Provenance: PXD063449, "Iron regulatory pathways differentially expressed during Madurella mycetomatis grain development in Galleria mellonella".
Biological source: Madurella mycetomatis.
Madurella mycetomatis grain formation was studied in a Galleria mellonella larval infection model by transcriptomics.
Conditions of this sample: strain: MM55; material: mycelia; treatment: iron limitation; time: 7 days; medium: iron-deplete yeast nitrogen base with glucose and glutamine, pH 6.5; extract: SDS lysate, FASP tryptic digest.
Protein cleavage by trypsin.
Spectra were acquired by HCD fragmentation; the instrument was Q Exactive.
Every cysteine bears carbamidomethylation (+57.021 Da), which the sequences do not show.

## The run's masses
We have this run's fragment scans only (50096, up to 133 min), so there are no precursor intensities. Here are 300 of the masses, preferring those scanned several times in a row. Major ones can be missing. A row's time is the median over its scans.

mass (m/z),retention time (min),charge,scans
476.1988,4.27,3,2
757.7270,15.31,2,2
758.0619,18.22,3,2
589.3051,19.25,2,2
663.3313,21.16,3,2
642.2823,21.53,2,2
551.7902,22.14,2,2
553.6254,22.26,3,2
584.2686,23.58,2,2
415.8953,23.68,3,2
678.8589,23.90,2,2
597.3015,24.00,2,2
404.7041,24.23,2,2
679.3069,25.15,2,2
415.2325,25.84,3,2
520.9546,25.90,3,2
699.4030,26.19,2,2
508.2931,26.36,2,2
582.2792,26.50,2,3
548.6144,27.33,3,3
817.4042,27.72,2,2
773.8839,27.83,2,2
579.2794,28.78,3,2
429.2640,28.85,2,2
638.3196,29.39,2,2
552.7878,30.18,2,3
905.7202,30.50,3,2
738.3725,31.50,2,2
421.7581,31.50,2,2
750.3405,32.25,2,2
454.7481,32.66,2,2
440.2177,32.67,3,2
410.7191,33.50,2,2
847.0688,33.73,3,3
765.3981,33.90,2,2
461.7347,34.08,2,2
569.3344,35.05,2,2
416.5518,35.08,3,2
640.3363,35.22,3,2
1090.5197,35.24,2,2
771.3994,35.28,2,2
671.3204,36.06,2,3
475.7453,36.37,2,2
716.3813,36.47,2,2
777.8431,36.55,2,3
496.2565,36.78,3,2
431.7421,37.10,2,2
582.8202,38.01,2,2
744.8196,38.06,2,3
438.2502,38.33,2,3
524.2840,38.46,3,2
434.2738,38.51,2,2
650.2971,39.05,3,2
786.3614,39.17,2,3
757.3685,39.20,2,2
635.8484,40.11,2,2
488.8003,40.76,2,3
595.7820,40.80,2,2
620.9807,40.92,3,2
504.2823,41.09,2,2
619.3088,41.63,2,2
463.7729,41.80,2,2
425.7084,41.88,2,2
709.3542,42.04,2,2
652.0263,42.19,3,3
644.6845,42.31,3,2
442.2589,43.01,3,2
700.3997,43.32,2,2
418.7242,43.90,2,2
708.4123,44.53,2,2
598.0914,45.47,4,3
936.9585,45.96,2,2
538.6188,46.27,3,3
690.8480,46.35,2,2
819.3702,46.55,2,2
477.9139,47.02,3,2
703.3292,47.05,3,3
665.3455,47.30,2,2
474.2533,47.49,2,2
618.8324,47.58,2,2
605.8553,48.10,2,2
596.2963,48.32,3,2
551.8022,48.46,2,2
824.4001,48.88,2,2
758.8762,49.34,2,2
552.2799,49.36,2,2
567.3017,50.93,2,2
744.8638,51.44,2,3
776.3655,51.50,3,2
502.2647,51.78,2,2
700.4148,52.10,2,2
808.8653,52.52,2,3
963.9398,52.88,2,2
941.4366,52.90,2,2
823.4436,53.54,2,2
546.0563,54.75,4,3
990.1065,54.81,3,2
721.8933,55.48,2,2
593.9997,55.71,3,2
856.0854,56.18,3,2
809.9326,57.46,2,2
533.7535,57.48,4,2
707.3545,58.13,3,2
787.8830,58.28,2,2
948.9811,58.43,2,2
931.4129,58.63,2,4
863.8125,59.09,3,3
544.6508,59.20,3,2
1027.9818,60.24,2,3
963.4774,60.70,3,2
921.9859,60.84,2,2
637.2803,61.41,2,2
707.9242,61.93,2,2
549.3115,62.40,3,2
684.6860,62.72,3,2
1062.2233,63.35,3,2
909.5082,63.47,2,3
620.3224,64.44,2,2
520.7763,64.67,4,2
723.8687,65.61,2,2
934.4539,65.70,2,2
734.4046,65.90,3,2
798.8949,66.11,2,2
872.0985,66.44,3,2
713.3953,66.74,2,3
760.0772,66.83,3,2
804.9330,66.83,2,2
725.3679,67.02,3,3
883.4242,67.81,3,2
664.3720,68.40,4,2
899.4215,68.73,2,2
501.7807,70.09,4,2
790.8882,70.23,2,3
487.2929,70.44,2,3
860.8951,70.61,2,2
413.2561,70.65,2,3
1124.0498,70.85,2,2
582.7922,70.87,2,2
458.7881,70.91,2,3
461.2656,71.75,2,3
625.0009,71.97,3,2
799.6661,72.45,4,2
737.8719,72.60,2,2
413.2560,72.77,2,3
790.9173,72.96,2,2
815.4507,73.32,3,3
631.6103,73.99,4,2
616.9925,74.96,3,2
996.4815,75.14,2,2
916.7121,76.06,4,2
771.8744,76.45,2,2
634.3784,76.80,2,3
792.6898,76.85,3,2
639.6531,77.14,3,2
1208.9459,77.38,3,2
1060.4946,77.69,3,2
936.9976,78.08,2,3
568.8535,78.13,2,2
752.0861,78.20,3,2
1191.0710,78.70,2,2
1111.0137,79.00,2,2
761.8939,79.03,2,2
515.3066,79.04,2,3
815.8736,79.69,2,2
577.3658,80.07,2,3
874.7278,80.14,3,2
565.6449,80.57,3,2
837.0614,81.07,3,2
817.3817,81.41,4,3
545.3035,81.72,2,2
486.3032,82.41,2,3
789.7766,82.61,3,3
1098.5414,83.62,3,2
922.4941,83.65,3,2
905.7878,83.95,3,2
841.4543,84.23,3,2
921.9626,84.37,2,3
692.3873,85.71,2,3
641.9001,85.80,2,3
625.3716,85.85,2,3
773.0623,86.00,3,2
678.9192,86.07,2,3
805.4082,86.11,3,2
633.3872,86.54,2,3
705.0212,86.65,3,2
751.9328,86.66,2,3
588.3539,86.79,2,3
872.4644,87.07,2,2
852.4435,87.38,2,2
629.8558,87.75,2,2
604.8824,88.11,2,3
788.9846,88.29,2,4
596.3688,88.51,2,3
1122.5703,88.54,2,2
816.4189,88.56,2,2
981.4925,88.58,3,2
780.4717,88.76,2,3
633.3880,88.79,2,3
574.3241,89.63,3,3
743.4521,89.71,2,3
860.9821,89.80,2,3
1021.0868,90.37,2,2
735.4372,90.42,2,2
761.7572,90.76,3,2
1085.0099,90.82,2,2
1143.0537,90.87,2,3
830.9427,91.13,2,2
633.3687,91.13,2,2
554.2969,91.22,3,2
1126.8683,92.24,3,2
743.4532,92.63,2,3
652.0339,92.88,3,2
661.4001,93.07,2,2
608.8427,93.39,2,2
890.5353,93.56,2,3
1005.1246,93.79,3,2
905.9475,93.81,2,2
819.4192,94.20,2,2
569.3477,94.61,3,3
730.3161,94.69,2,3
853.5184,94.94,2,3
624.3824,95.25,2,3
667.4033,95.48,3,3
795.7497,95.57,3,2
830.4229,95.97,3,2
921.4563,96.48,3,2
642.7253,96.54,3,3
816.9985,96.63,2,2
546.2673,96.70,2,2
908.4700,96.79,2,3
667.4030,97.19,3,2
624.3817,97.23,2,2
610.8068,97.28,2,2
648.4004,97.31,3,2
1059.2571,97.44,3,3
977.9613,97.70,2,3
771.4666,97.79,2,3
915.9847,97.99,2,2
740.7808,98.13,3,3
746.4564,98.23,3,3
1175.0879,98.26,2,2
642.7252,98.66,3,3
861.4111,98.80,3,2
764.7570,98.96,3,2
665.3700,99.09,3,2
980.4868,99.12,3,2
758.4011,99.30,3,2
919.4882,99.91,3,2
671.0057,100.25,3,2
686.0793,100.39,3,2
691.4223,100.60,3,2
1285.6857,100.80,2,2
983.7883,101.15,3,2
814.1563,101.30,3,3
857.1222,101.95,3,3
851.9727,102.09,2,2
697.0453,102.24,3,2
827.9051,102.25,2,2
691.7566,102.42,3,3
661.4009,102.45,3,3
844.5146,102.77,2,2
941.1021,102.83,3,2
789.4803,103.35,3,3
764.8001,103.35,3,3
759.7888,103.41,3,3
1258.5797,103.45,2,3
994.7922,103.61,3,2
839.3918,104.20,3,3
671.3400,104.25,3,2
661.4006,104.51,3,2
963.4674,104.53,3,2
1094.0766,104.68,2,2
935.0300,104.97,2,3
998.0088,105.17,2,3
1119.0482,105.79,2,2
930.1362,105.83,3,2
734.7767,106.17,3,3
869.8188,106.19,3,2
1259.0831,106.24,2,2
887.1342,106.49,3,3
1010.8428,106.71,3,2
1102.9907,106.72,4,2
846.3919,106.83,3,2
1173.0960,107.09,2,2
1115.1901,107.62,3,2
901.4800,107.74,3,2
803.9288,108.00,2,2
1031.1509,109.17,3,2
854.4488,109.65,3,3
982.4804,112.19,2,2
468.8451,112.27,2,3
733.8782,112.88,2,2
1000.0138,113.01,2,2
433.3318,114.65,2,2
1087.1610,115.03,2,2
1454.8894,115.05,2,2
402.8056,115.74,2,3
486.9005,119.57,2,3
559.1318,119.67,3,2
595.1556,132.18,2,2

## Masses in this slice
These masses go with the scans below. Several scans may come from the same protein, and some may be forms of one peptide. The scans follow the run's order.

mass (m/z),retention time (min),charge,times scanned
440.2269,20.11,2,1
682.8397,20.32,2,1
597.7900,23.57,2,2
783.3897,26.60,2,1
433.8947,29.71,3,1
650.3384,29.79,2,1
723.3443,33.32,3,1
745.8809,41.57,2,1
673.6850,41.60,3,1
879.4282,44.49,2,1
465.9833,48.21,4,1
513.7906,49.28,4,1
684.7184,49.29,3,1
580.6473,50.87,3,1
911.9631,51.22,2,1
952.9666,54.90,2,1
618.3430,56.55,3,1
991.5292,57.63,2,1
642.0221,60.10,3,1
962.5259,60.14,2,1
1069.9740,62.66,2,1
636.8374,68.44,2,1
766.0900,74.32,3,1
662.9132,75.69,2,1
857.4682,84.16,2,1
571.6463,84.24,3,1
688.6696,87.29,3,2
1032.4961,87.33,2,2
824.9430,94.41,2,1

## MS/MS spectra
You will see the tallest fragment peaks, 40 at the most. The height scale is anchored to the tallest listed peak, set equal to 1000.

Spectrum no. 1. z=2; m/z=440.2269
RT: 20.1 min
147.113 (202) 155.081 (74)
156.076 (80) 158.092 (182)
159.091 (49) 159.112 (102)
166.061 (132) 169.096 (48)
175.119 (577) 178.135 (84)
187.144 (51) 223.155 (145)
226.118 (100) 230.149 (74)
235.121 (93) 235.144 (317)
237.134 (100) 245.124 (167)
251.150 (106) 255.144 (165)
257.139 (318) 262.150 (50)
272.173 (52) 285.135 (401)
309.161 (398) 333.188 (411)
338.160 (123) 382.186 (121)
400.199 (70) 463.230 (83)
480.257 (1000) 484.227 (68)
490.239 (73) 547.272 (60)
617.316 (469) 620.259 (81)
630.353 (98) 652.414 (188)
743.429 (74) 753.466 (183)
Top hit: YVHFASR (99%)
Peak assignments: 175.12 (y1) | 262.15 (y2) | 333.19 (y3) | 480.26 (y4) | 617.32 (y5) | 309.16 (y5++) | 400.20 (b3) | 547.27 (b4) | 158.09 (y1-NH3) | 463.23 (y4-NH3) | 382.19 (b3-H2O) | 235.14 (a2) | 237.13 (int(VH)) | 257.14 (int(HF-CO)) | 285.14 (int(HF))

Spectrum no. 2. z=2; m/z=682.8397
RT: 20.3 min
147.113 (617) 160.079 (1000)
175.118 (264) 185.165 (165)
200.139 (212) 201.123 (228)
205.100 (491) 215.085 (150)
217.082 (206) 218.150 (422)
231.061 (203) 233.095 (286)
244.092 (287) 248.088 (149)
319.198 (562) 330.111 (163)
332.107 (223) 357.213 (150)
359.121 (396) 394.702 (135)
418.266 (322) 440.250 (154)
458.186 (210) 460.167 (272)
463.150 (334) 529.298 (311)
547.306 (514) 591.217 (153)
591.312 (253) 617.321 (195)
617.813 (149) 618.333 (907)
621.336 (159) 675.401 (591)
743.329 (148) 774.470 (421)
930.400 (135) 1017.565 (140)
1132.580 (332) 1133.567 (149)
Top hit: MTDDQVKEVTAK (99%)
Peak assignments: 147.11 (y1) | 218.15 (y2) | 319.20 (y3) | 418.27 (y4) | 547.31 (y5) | 675.40 (y6) | 774.47 (y7) | 1017.57 (y9) | 1132.58 (y10) | 617.32 (y11++) | 233.10 (b2) | 463.15 (b4) | 591.22 (b5) | 200.14 (y2-H2O) | 201.12 (y2-NH3) | 529.30 (y5-H2O) | 215.09 (b2-H2O) | 330.11 (b3-H2O) | 930.40 (b8-NH3) | 205.10 (a2) | 217.08 (int(TD)) | 231.06 (int(DD)) | 244.09 (int(DQ)) | 332.11 (int(TDD)) | 357.21 (int(VKE)) | 359.12 (int(DDQ)) | 458.19 (int(DDQV)) | 460.17 (int(TDDQ))

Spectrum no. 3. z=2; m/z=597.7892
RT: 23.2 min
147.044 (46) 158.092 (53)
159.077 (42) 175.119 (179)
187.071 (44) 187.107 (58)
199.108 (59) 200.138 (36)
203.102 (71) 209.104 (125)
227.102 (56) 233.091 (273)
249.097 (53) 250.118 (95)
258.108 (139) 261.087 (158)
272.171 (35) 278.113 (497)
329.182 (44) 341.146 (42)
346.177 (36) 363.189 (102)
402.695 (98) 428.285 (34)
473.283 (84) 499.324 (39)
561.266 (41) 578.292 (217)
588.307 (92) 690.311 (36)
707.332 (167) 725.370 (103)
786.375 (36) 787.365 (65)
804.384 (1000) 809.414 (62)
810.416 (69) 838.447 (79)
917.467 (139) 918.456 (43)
Top hit: YNLPENTSTR (99%)
Peak assignments: 175.12 (y1) | 578.29 (y5) | 707.33 (y6) | 804.38 (y7) | 402.70 (y7++) | 917.47 (y8) | 278.11 (b2) | 158.09 (y1-NH3) | 561.27 (y5-NH3) | 690.31 (y6-NH3) | 786.38 (y7-H2O) | 261.09 (b2-NH3) | 250.12 (a2) | 199.11 (int(PE-CO)) | 227.10 (int(PE)) | 341.15 (int(PEN))

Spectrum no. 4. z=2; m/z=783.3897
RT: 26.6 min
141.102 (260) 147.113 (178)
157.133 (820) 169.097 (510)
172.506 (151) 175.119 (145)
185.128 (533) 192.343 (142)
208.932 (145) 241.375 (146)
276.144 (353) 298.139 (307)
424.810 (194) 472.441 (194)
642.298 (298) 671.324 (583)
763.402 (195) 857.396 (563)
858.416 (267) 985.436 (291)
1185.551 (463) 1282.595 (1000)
Top hit: AIVPAEQWGHTSNR (85%)
Peak assignments: 175.12 (y1) | 671.32 (y6) | 857.40 (y7) | 1185.55 (y10) | 1282.60 (y11) | 185.13 (b2) | 157.13 (a2) | 141.10 (int(PA-CO)) | 169.10 (int(PA)) | 298.14 (int(PAE))

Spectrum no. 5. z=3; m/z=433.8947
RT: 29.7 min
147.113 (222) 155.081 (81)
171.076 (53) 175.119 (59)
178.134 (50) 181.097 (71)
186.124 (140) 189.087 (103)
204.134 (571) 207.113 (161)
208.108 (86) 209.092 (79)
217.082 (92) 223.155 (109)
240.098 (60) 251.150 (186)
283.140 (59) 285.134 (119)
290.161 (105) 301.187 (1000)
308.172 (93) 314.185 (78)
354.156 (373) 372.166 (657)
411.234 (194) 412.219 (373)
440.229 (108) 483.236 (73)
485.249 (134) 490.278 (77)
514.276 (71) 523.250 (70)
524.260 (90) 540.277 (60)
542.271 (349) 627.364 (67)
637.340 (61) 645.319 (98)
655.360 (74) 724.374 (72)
Top hit: SFHLGLSEQPGK (99%)
Peak assignments: 147.11 (y1) | 204.13 (y2) | 301.19 (y3) | 645.32 (y6) | 372.17 (b3) | 485.25 (b4) | 542.27 (b5) | 655.36 (b6) | 186.12 (y2-H2O) | 411.23 (y4-H2O) | 412.22 (y4-NH3) | 540.28 (y5-H2O) | 354.16 (b3-H2O) | 524.26 (b5-H2O) | 637.34 (b6-H2O) | 724.37 (b7-H2O) | 207.11 (a2) | 514.28 (a5) | 627.36 (a6) | 155.08 (int(PG)) | 189.09 (int(SE-CO)) | 217.08 (int(SE)) | 223.16 (int(HL-CO)) | 251.15 (int(HL)) | 283.14 (int(QPG)) | 285.13 (int(FH)) | 308.17 (int(HLG))

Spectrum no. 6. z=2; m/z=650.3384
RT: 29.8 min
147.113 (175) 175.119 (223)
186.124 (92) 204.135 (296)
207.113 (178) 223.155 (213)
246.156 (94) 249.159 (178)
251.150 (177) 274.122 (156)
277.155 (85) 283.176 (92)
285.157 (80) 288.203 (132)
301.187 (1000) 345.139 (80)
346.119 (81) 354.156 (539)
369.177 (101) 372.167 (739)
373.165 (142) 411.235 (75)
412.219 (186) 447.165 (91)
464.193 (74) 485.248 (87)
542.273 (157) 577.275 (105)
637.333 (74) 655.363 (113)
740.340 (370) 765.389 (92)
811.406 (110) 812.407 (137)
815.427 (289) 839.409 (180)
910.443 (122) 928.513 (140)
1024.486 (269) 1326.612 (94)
The same neutral mass as scan 5, in a different charge state and at about the same time. Recurring here: that scan's b3, b4, b5, y1, y2 and y3.
Top hit: SFHLGLSEQPGK (99%)
Peak assignments: 147.11 (y1) | 204.14 (y2) | 301.19 (y3) | 815.43 (y8) | 928.51 (y9) | 372.17 (b3) | 485.25 (b4) | 542.27 (b5) | 186.12 (y2-H2O) | 283.18 (y3-H2O) | 411.24 (y4-H2O) | 412.22 (y4-NH3) | 354.16 (b3-H2O) | 207.11 (a2) | 223.16 (int(HL-CO)) | 251.15 (int(HL)) | 345.14 (int(SEQ))

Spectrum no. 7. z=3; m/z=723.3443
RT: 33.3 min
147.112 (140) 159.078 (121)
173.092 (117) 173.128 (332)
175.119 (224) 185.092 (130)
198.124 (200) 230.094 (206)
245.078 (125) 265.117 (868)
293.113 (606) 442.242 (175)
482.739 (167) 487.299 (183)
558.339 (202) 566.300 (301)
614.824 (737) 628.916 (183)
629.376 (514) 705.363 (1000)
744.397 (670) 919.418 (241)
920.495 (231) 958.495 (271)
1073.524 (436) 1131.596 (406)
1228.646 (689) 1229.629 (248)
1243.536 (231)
Top hit: YEVGFSPCPPNSKPAYQAR (90%)
Peak assignments: 175.12 (y1) | 705.36 (y6) | 920.50 (y8) | 1131.60 (y10) | 566.30 (y10++) | 1228.65 (y11) | 614.82 (y11++) | 293.11 (b2) | 265.12 (a2) | 185.09 (int(SP))

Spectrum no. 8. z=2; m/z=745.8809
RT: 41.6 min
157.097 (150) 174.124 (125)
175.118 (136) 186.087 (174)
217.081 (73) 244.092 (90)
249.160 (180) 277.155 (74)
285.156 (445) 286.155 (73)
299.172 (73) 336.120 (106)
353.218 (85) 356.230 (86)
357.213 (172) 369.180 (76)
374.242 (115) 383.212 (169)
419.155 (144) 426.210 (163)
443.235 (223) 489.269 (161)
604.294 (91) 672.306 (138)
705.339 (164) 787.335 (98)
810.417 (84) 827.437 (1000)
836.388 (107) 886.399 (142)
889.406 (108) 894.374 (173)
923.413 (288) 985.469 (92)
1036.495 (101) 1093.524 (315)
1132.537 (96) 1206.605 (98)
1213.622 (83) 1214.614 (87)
Top hit: VGQLGLSMTDDQVK (99%)
Peak assignments: 374.24 (y3) | 489.27 (y4) | 604.29 (y5) | 705.34 (y6) | 836.39 (y7) | 923.41 (y8) | 1036.50 (y9) | 1093.52 (y10) | 1206.61 (y11) | 157.10 (b2) | 285.16 (b3) | 356.23 (y3-H2O) | 357.21 (y3-NH3) | 985.47 (b10-NH3) | 299.17 (int(GQL))

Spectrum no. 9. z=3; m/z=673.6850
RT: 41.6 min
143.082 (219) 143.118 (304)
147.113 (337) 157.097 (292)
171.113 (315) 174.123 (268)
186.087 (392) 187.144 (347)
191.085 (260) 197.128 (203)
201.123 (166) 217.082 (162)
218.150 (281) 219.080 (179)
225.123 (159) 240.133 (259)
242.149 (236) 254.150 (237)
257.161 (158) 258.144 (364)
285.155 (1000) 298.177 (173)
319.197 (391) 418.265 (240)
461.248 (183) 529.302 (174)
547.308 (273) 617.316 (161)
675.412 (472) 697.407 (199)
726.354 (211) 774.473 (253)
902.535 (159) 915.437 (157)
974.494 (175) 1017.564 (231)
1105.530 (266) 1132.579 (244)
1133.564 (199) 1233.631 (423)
Compared with scan 8, this peptide measures about 528.29 Da heavier. The peaks in common include that scan's b2 and b3. Moved by the same mass: scan 8's y3 to 902.54 (y8 here), y4 to 1017.56 (y9 here), y5 to 1132.58 (y10 here), y6 to 1233.63 (y11 here).
Top hit: VGQLGLSMTDDQVKEVTAK (99%)
Peak assignments: 147.11 (y1) | 218.15 (y2) | 319.20 (y3) | 418.27 (y4) | 547.31 (y5) | 774.47 (y7) | 902.54 (y8) | 1017.56 (y9) | 1132.58 (y10) | 1233.63 (y11) | 617.32 (y11++) | 726.35 (y13++) | 157.10 (b2) | 285.16 (b3) | 201.12 (y2-NH3) | 529.30 (y5-H2O) | 257.16 (a3) | 143.12 (int(LG-CO)) | 171.11 (int(LG)) | 186.09 (int(GQ)) | 191.09 (int(SM-CO)) | 217.08 (int(TD)) | 219.08 (int(SM)) | 240.13 (int(KE-H2O)) | 242.15 (int(QL)) | 258.14 (int(KE))

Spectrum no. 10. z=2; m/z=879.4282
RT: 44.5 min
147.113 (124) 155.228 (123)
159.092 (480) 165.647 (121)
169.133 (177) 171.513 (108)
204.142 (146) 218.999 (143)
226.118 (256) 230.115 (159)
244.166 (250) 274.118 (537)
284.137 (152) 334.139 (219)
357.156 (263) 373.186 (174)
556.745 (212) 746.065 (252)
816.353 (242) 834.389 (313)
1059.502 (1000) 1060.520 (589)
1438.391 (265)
Top hit: WSTQPVPQFGEEQPK (90%)
Peak assignments: 147.11 (y1) | 244.17 (y2) | 834.39 (y7) | 1059.50 (y9) | 274.12 (b2) | 357.16 (b3-H2O) | 226.12 (int(QP)) | 230.12 (int(TQ)) | 334.14 (int(FGE)) | 373.19 (int(PQF)) | 159.09 (Imm-W)

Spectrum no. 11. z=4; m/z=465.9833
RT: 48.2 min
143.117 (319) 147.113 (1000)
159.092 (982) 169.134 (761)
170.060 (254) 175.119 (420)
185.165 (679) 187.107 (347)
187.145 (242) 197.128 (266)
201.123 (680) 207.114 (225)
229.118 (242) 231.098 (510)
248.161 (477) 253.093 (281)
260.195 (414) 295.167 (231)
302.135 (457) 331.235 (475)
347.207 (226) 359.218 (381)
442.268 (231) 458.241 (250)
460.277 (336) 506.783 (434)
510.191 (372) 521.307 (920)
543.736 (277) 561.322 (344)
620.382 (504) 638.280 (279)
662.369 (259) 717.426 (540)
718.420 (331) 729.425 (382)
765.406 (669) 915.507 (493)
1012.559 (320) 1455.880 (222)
Top hit: GAEHDKFWDITTEALK (99%)
Peak assignments: 147.11 (y1) | 260.20 (y2) | 331.24 (y3) | 460.28 (y4) | 561.32 (y5) | 662.37 (y6) | 510.19 (b5) | 638.28 (b6) | 543.74 (b9++) | 442.27 (y4-H2O) | 302.14 (int(TEA)) | 159.09 (Imm-W)

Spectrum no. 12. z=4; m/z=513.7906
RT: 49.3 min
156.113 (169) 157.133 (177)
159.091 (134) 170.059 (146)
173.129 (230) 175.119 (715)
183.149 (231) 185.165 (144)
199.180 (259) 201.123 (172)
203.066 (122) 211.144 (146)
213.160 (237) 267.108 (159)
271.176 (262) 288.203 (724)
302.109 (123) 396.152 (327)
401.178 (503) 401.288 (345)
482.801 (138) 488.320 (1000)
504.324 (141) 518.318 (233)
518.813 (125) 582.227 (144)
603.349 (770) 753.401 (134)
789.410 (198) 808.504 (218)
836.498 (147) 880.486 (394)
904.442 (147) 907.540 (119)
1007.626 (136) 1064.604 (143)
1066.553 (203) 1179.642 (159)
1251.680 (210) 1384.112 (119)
Top hit: KALADVRPIAIDDADSIIR (99%)
Peak assignments: 175.12 (y1) | 288.20 (y2) | 401.29 (y3) | 488.32 (y4) | 603.35 (y5) | 789.41 (y7) | 904.44 (y8) | 482.80 (b9++) | 518.32 (b10++) | 271.18 (y2-NH3) | 173.13 (int(SI-CO)) | 183.15 (int(PI-CO)) | 201.12 (int(SI)) | 203.07 (int(DS)) | 211.14 (int(PI))

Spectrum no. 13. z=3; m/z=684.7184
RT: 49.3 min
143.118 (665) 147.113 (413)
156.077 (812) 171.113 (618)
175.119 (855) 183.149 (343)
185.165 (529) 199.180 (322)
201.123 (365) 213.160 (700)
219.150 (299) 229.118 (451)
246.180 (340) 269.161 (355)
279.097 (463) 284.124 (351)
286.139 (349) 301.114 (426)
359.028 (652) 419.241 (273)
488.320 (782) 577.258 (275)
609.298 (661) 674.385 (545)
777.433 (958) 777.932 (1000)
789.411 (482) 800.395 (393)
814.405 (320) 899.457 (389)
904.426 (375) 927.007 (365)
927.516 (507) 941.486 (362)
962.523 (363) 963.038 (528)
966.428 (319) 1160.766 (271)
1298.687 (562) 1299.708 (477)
Same neutral mass as scan 12, in a different charge state and at about the same time. Shared peaks include scan 12's y1, y4, y7 and y8.
Top hit: KALADVRPIAIDDADSIIR (99%)
Peak assignments: 175.12 (y1) | 488.32 (y4) | 674.39 (y6) | 789.41 (y7) | 904.43 (y8) | 1298.69 (y12) | 777.43 (y14++) | 927.01 (y17++) | 962.52 (y18++) | 286.14 (int(ADV)) | 777.93 (y14++ 13C) | 927.52 (y17++ 13C)

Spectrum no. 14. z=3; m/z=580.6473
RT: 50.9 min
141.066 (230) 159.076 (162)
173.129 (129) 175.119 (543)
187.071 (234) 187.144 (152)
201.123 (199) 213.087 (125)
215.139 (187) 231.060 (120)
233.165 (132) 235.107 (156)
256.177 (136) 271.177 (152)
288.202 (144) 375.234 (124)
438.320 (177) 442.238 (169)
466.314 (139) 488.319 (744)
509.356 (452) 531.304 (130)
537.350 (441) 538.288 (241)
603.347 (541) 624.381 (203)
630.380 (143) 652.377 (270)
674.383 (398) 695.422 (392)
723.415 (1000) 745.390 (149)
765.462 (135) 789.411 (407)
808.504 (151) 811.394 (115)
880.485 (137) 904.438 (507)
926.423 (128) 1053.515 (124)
Against scan 12, this peptide measures about 312.21 Da lighter. Recurring here: scan 12's y1, y2, y4, y5, y7 and y8.
Top hit: ADVRPIAIDDADSIIR (99%)
Peak assignments: 175.12 (y1) | 288.20 (y2) | 488.32 (y4) | 603.35 (y5) | 674.38 (y6) | 789.41 (y7) | 904.44 (y8) | 187.07 (b2) | 442.24 (b4) | 652.38 (b6) | 723.42 (b7) | 271.18 (y2-NH3) | 159.08 (a2) | 624.38 (a6) | 695.42 (a7) | 173.13 (int(SI-CO)) | 201.12 (int(SI)) | 231.06 (int(DD)) | 256.18 (int(VR)) | 466.31 (int(VRPI))

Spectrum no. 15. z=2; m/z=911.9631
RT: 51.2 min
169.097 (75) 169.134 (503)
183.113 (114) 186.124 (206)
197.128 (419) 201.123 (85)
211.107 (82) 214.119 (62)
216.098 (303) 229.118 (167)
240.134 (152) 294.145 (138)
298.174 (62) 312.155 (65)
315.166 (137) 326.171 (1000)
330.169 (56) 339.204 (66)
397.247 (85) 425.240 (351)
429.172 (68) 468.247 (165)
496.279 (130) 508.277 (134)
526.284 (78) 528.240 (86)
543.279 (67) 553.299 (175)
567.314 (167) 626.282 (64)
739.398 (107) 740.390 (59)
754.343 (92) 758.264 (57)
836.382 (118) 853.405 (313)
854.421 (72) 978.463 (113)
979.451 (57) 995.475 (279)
Top hit: AAPVEVQNGEPVEVTNVA (80%)
Peak assignments: 240.13 (b3) | 339.20 (b4) | 468.25 (b5) | 567.31 (b6) | 995.48 (b10) | 978.46 (b10-NH3)

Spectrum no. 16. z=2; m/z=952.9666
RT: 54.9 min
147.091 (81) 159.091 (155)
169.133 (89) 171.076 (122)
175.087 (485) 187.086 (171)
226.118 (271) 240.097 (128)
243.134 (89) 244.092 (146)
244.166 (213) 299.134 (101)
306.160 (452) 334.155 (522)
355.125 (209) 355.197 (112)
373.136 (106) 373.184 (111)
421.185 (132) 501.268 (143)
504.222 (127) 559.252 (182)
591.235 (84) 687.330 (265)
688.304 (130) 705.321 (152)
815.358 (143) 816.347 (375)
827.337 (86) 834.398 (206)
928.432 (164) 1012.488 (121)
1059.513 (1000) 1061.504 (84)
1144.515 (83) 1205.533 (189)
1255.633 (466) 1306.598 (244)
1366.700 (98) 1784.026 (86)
Compared with scan 10, the neutral mass is about 147.08 Da heavier. Recurring here: scan 10's y2, y7 and y9. Moved by the same mass: that scan's b2 to 421.19 (b3 here).
Top hit: FWSTQPVPQFGEEQPK (99%)
Peak assignments: 244.17 (y2) | 501.27 (y4) | 687.33 (y6) | 834.40 (y7) | 1059.51 (y9) | 1255.63 (y11) | 334.16 (b2) | 421.19 (b3) | 355.20 (y3-NH3) | 504.22 (b4-H2O) | 306.16 (a2) | 226.12 (int(QP)) | 373.18 (int(PQF)) | 559.25 (int(PQFGE)) | 159.09 (Imm-W)

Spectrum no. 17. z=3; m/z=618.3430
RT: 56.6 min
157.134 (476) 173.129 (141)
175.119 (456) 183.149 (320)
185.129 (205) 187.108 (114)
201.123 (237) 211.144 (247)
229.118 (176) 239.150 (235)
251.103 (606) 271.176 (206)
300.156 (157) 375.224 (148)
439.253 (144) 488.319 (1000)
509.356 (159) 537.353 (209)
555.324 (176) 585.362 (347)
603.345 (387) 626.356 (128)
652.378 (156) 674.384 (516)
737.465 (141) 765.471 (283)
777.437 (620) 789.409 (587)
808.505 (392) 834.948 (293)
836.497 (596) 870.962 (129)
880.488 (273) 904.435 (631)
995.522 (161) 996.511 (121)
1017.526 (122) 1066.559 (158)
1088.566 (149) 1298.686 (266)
Against scan 14, the neutral mass is about 113.09 Da heavier. Shared peaks include that scan's y1, y4, y5, y6, y7 and y8. Moved by the same mass: scan 14's b2 to 300.16 (b3 here), b4 to 555.32 (b5 here), b6 to 765.47 (b7 here), b7 to 836.50 (b8 here).
Top hit: LADVRPIAIDDADSIIR (99%)
Peak assignments: 175.12 (y1) | 488.32 (y4) | 603.35 (y5) | 674.38 (y6) | 789.41 (y7) | 904.44 (y8) | 1017.53 (y9) | 1088.57 (y10) | 1298.69 (y12) | 777.44 (y14++) | 834.95 (y15++) | 185.13 (b2) | 300.16 (b3) | 555.32 (b5) | 652.38 (b6) | 765.47 (b7) | 836.50 (b8) | 271.18 (y2-NH3) | 157.13 (a2) | 737.47 (a7) | 808.51 (a8) | 173.13 (int(SI-CO)) | 183.15 (int(PI-CO)) | 201.12 (int(SI)) | 211.14 (int(PI)) | 229.12 (int(ID))

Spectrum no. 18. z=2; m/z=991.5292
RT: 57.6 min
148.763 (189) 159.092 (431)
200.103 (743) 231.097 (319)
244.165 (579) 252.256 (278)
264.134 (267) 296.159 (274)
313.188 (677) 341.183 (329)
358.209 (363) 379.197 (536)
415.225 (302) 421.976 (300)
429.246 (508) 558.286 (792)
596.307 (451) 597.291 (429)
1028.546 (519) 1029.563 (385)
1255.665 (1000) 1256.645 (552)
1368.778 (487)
Top hit: QALTEALGGLTAAQVEANPK (90%)
Peak assignments: 244.17 (y2) | 358.21 (y3) | 429.25 (y4) | 558.29 (y5) | 1028.55 (y10) | 1255.67 (y13) | 200.10 (b2) | 313.19 (b3) | 341.18 (y3-NH3) | 296.16 (b3-NH3) | 596.31 (b6-H2O) | 597.29 (b6-NH3) | 231.10 (int(TE))

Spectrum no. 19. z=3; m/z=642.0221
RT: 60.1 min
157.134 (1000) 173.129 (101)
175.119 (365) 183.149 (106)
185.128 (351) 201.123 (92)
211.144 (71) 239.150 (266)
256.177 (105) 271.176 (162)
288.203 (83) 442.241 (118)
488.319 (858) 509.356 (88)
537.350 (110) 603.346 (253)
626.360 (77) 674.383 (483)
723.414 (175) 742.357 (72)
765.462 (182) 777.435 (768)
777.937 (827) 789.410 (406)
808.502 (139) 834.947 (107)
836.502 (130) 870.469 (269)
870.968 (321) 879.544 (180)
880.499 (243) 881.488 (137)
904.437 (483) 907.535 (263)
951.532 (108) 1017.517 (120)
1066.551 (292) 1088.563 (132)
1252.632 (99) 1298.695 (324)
Compared with scan 17, this peptide measures about 71.04 Da heavier. Recurring here: that scan's y6, y7, y8, y9, y10, y12, y14++ and y15++. Moved by the same mass: scan 17's b5 to 626.36 (b6 here), b6 to 723.41 (b7 here), b7 to 836.50 (b8 here), b8 to 907.54 (b9 here).
Top hit: ALADVRPIAIDDADSIIR (99%)
Peak assignments: 175.12 (y1) | 288.20 (y2) | 488.32 (y4) | 603.35 (y5) | 674.38 (y6) | 789.41 (y7) | 904.44 (y8) | 1017.52 (y9) | 1088.56 (y10) | 1298.70 (y12) | 777.44 (y14++) | 834.95 (y15++) | 870.47 (y16++) | 185.13 (b2) | 626.36 (b6) | 723.41 (b7) | 836.50 (b8) | 907.54 (b9) | 271.18 (y2-NH3) | 157.13 (a2) | 808.50 (a8) | 879.54 (a9) | 173.13 (int(SI-CO)) | 183.15 (int(PI-CO)) | 201.12 (int(SI)) | 211.14 (int(PI)) | 256.18 (int(VR)) | 442.24 (int(ADVR)) | 777.94 (y14++ 13C) | 870.97 (y16++ 13C)

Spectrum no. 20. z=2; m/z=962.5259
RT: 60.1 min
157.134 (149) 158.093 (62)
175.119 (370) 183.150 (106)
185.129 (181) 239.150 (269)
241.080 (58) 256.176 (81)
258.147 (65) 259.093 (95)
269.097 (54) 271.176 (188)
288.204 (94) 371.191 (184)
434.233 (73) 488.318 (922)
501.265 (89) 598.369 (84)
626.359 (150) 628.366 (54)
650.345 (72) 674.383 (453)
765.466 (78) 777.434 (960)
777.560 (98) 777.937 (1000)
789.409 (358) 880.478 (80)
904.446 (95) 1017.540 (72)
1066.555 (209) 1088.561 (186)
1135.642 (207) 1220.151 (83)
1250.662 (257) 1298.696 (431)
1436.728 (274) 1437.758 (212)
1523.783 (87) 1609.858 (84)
Same neutral mass as scan 19, in a different charge state and at about the same time. Shared peaks include that scan's y4, y6, y7, y8, y9, y10, y12 and y14++.
Top hit: ALADVRPIAIDDADSIIR (99%)
Peak assignments: 175.12 (y1) | 288.20 (y2) | 488.32 (y4) | 674.38 (y6) | 789.41 (y7) | 904.45 (y8) | 1017.54 (y9) | 1088.56 (y10) | 1298.70 (y12) | 777.43 (y14++) | 185.13 (b2) | 371.19 (b4) | 626.36 (b6) | 1135.64 (b11) | 1250.66 (b12) | 1436.73 (b14) | 1523.78 (b15) | 158.09 (y1-NH3) | 271.18 (y2-NH3) | 1437.76 (y13-NH3) | 157.13 (a2) | 598.37 (a6) | 256.18 (int(VR)) | 777.94 (y14++ 13C)

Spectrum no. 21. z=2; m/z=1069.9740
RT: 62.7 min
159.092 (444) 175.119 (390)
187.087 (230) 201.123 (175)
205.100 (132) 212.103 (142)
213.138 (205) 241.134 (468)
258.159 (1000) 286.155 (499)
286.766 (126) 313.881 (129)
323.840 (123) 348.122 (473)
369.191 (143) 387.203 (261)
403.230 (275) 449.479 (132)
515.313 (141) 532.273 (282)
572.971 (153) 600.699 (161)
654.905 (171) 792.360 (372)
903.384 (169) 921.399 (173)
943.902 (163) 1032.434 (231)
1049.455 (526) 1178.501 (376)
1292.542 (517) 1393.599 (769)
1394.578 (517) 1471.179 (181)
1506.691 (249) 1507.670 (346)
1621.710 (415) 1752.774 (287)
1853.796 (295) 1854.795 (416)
Top hit: WVTMDLTNEQEMEEVER (99%)
Peak assignments: 175.12 (y1) | 403.23 (y3) | 532.27 (y4) | 792.36 (y6) | 921.40 (y7) | 1049.46 (y8) | 1178.50 (y9) | 1292.54 (y10) | 1393.60 (y11) | 1506.69 (y12) | 1621.71 (y13) | 1853.80 (y15) | 286.16 (b2) | 387.20 (b3) | 903.38 (y7-H2O) | 1032.43 (y8-NH3) | 369.19 (b3-H2O) | 258.16 (a2) | 201.12 (int(VT)) | 348.12 (int(TMD)) | 159.09 (Imm-W) | 1854.80 (y15 13C)

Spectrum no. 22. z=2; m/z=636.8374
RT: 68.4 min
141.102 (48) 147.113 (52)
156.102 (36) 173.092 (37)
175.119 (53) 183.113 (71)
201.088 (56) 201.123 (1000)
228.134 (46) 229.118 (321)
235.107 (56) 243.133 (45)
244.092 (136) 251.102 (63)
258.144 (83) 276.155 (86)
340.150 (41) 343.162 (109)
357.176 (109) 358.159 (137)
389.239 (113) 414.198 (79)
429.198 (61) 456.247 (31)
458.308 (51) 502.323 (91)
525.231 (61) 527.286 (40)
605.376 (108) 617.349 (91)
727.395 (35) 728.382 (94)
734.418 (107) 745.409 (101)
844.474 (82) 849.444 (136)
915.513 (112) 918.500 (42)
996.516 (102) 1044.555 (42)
Top hit: DLEAVQDLLEK (99%)
Peak assignments: 147.11 (y1) | 276.16 (y2) | 389.24 (y3) | 502.32 (y4) | 617.35 (y5) | 745.41 (y6) | 844.47 (y7) | 915.51 (y8) | 1044.56 (y9) | 229.12 (b2) | 358.16 (b3) | 429.20 (b4) | 258.14 (y2-H2O) | 727.40 (y6-H2O) | 728.38 (y6-NH3) | 340.15 (b3-H2O) | 201.12 (a2) | 173.09 (int(EA-CO)) | 201.09 (int(EA)) | 228.13 (int(VQ)) | 243.13 (int(LE)) | 244.09 (int(QD)) | 343.16 (int(VQD)) | 357.18 (int(QDL)) | 414.20 (int(AVQD)) | 456.25 (int(VQDL))

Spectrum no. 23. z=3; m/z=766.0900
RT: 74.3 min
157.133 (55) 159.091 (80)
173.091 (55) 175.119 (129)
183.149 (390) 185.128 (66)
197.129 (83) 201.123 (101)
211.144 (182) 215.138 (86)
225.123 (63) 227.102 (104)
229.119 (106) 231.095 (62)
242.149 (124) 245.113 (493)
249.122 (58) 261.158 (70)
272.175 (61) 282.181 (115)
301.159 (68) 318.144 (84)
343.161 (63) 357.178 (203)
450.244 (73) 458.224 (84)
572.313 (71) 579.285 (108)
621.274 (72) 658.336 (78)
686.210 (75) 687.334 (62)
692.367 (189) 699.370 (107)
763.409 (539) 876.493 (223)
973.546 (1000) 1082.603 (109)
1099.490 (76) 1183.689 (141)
Top hit: IQDVKDIATEPIPLALEQFR (99%)
Peak assignments: 175.12 (y1) | 450.24 (y3) | 579.29 (y4) | 692.37 (y5) | 763.41 (y6) | 876.49 (y7) | 973.55 (y8) | 1183.69 (y10) | 242.15 (b2) | 357.18 (b3) | 699.37 (b6) | 225.12 (b2-NH3) | 157.13 (int(IA-CO)) | 173.09 (int(AT)) | 183.15 (int(PI-CO)) | 185.13 (int(IA)) | 201.12 (int(DI-CO)) | 211.14 (int(PI)) | 227.10 (int(EP)) | 229.12 (int(DI)) | 231.10 (int(TE)) | 282.18 (int(PLA)) | 343.16 (int(QDV)) | 458.22 (int(DVKD))

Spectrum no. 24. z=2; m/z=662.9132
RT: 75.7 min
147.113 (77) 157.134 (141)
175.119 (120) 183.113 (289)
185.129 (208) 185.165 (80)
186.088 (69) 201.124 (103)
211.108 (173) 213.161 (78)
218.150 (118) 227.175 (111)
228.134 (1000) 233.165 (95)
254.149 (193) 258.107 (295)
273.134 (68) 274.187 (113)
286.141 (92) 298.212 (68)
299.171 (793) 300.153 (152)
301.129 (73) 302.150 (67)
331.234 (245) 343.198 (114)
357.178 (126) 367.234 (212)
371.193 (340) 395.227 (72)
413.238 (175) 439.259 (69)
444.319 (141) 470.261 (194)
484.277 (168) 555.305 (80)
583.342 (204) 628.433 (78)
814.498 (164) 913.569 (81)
Top hit: LNALVADALILAK (99%)
Peak assignments: 147.11 (y1) | 218.15 (y2) | 331.23 (y3) | 444.32 (y4) | 628.43 (y6) | 814.50 (y8) | 913.57 (y9) | 228.13 (b2) | 299.17 (b3) | 201.12 (y2-NH3) | 211.11 (b2-NH3) | 395.23 (b4-NH3) | 157.13 (int(AL-CO)) | 185.13 (int(AL)) | 185.17 (int(LV-CO)) | 186.09 (int(NA)) | 213.16 (int(LV)) | 227.18 (int(LI)) | 258.11 (int(ADA)) | 286.14 (int(VAD)) | 298.21 (int(ALI)) | 300.15 (int(DAL)) | 357.18 (int(VADA)) | 371.19 (int(ADAL)) | 413.24 (int(DALI))

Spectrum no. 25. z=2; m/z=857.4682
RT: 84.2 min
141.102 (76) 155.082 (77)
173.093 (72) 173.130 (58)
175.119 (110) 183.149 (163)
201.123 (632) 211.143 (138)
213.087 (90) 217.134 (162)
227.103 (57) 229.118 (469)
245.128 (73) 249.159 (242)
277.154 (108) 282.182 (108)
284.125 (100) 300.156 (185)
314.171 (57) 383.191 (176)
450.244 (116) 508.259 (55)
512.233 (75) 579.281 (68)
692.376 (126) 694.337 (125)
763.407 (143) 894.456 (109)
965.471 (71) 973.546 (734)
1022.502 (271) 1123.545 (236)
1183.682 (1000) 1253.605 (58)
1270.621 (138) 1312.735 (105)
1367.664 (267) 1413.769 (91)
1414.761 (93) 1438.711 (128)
Top hit: DIATEPIPLALEQFR isolated at M+1 (99%)
Peak assignments: 175.12 (y1) | 450.24 (y3) | 579.28 (y4) | 692.38 (y5) | 763.41 (y6) | 973.55 (y8) | 1183.68 (y10) | 1312.74 (y11) | 1413.77 (y12) | 229.12 (b2) | 300.16 (b3) | 383.19 (b4-H2O) | 512.23 (b5-H2O) | 201.12 (a2) | 155.08 (int(AT-H2O)) | 173.09 (int(AT)) | 183.15 (int(PI-CO)) | 211.14 (int(PI)) | 227.10 (int(EP)) | 282.18 (int(PLA)) | 314.17 (int(ALE)) | 1414.76 (y12 13C)

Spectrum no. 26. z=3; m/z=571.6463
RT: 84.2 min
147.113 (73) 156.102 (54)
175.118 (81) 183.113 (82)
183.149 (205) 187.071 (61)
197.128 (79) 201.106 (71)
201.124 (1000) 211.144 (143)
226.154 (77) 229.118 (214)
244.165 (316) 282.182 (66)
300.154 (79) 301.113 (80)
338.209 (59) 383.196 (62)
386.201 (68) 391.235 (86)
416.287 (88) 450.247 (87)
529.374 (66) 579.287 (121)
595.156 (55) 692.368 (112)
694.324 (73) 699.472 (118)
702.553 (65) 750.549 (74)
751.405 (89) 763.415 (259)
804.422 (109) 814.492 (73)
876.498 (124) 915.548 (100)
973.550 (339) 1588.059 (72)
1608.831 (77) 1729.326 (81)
Relative to scan 23, the neutral mass is about 583.33 Da lighter. Recurring here: that scan's y1, y3, y4, y5, y6, y7 and y8.
Top hit: DIATEPIPLALEQFR (99%)
Peak assignments: 175.12 (y1) | 450.25 (y3) | 579.29 (y4) | 692.37 (y5) | 763.42 (y6) | 876.50 (y7) | 973.55 (y8) | 229.12 (b2) | 300.15 (b3) | 383.20 (b4-H2O) | 201.12 (a2) | 183.15 (int(PI-CO)) | 211.14 (int(PI)) | 282.18 (int(PLA))
Looks chimeric with: DLTDGLLGLVK/2 at m/z 572.34, with 147.11 (y1) | 416.29 (y4) | 529.37 (y5) | 699.47 (y7) | 915.55 (y9)

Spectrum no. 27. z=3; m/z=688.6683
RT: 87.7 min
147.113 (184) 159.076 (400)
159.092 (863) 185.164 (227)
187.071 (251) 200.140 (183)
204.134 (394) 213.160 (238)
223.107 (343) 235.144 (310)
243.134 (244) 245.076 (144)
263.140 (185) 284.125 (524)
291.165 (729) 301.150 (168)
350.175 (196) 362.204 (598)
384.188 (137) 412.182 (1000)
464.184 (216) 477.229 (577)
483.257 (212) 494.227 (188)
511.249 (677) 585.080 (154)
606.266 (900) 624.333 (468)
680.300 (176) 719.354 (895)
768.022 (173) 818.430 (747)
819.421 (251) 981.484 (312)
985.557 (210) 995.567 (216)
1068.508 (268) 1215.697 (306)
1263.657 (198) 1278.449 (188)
Top hit: DAPGEQVIWSYVIEDASGK (99%)
Peak assignments: 147.11 (y1) | 204.13 (y2) | 291.17 (y3) | 362.20 (y4) | 477.23 (y5) | 606.27 (y6) | 719.35 (y7) | 818.43 (y8) | 981.48 (y9) | 1068.51 (y10) | 187.07 (b2) | 284.13 (b3) | 159.08 (a2) | 185.16 (int(VI-CO)) | 213.16 (int(VI)) | 235.14 (int(YV-CO)) | 243.13 (int(IE)) | 245.08 (int(ED)) | 263.14 (int(YV)) | 412.18 (int(PGEQ)) | 511.25 (int(PGEQV)) | 624.33 (int(PGEQVI)) | 159.09 (Imm-W)

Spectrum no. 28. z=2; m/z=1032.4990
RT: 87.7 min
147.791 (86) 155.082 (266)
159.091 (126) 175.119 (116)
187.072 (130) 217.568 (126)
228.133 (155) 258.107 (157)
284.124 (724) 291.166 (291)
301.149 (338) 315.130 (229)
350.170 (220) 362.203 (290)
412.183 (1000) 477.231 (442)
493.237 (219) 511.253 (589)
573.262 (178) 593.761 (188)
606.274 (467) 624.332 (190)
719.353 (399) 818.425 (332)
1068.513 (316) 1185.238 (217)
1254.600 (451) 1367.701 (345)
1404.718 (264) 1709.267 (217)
Same neutral mass as scan 27, at another charge and at about the same time. The peaks in common include that scan's b3, y3, y4, y5, y6, y7, y8 and y10.
Top hit: DAPGEQVIWSYVIEDASGK (99%)
Peak assignments: 291.17 (y3) | 362.20 (y4) | 477.23 (y5) | 606.27 (y6) | 719.35 (y7) | 818.43 (y8) | 1068.51 (y10) | 1254.60 (y11) | 187.07 (b2) | 284.12 (b3) | 155.08 (int(PG)) | 228.13 (int(QV)) | 258.11 (int(EQ)) | 315.13 (int(GEQ)) | 350.17 (int(SYV)) | 412.18 (int(PGEQ)) | 511.25 (int(PGEQV)) | 624.33 (int(PGEQVI)) | 159.09 (Imm-W)

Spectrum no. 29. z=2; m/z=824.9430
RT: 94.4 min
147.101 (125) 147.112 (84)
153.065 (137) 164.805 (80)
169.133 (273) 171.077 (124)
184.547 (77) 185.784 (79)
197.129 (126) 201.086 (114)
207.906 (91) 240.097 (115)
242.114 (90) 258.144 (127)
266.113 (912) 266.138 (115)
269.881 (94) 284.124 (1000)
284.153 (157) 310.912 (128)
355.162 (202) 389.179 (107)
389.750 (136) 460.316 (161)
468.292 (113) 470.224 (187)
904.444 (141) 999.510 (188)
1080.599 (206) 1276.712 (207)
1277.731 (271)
Top hit: [Acetyl]-ASTAPVSADSFLSIIK (90%)
Peak assignments: 147.11 (y1) | 460.32 (y4) | 1080.60 (y10) | 1276.71 (y12) | 201.09 (b2) | 470.22 (b5) | 284.12 (b3-H2O) | 355.16 (b4-H2O) | 258.14 (int(VSA))

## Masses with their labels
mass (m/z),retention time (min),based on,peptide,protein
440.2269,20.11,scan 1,YVHFASR,homocitrate synthase (A0A175W3F7)
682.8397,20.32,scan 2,MTDDQVKEVTAK,homocitrate synthase (A0A175W3F7)
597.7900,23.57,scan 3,YNLPENTSTR,Glycylpeptide N-tetradecanoyltransferase (A0A175W597)
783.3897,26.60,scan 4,AIVPAEQWGHTSNR,Nitroreductase HBN1 (A0A175W2A0)
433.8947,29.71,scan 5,SFHLGLSEQPGK,homocitrate synthase (A0A175W3F7)
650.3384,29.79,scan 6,SFHLGLSEQPGK,homocitrate synthase (A0A175W3F7)
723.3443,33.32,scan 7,YEVGFSPCPPNSKPAYQAR,Glycylpeptide N-tetradecanoyltransferase (A0A175W597)
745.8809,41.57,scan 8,VGQLGLSMTDDQVK,homocitrate synthase (A0A175W3F7)
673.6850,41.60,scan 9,VGQLGLSMTDDQVKEVTAK,homocitrate synthase (A0A175W3F7)
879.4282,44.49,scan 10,WSTQPVPQFGEEQPK,Glycylpeptide N-tetradecanoyltransferase (A0A175W597)
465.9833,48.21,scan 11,GAEHDKFWDITTEALK,Nitroreductase HBN1 (A0A175W2A0)
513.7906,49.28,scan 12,KALADVRPIAIDDADSIIR,homocitrate synthase (A0A175W3F7)
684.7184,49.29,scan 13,KALADVRPIAIDDADSIIR,homocitrate synthase (A0A175W3F7)
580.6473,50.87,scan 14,ADVRPIAIDDADSIIR,homocitrate synthase (A0A175W3F7)
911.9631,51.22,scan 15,AAPVEVQNGEPVEVTNVA (uncertain),"homocitrate synthase (A0A175W3F7), if the peptide is right"
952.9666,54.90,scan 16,FWSTQPVPQFGEEQPK,Glycylpeptide N-tetradecanoyltransferase (A0A175W597)
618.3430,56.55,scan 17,LADVRPIAIDDADSIIR,homocitrate synthase (A0A175W3F7)
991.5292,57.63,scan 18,QALTEALGGLTAAQVEANPK,Glycylpeptide N-tetradecanoyltransferase (A0A175W597)
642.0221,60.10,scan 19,ALADVRPIAIDDADSIIR,homocitrate synthase (A0A175W3F7)
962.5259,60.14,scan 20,ALADVRPIAIDDADSIIR,homocitrate synthase (A0A175W3F7)
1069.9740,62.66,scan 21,WVTMDLTNEQEMEEVER,Glycylpeptide N-tetradecanoyltransferase (A0A175W597)
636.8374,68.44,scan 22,DLEAVQDLLEK,Glycylpeptide N-tetradecanoyltransferase (A0A175W597)
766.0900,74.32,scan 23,IQDVKDIATEPIPLALEQFR,Glycylpeptide N-tetradecanoyltransferase (A0A175W597)
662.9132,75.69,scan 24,LNALVADALILAK,Glycylpeptide N-tetradecanoyltransferase (A0A175W597)
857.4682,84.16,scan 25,DIATEPIPLALEQFR isolated at M+1,Glycylpeptide N-tetradecanoyltransferase (A0A175W597)
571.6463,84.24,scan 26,DIATEPIPLALEQFR,Glycylpeptide N-tetradecanoyltransferase (A0A175W597)
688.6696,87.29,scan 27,DAPGEQVIWSYVIEDASGK,Glycylpeptide N-tetradecanoyltransferase (A0A175W597)
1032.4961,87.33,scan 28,DAPGEQVIWSYVIEDASGK,Glycylpeptide N-tetradecanoyltransferase (A0A175W597)
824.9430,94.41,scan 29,[Acetyl]-ASTAPVSADSFLSIIK,Nitroreductase HBN1 (A0A175W2A0)

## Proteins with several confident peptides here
- Scans 1, 2, 5, 6, 8, 9, 12, 13, 14, 17, 19 and 20: 9 peptides of homocitrate synthase (MMYC01_204791, A0A175W3F7). These scans cover residues 348-354, 365-383 and 385-415 of its 433 residues. Scan 15 may belong here too.
- Scans 3, 7, 10, 16, 18, 21, 22, 23, 24, 25, 26, 27 and 28: 11 peptides of Glycylpeptide N-tetradecanoyltransferase (MMYC01_202562, A0A175W597). These scans cover residues 75-94, 165-180, 189-225, 352-370, 372-381, 390-400, 425-443 and 493-505 of its 571 residues.
- Scans 4, 11 and 29: 3 peptides of Nitroreductase HBN1 (MMYC01_206905, A0A175W2A0). These scans cover residues 2-17 and 63-92 of its 211 residues.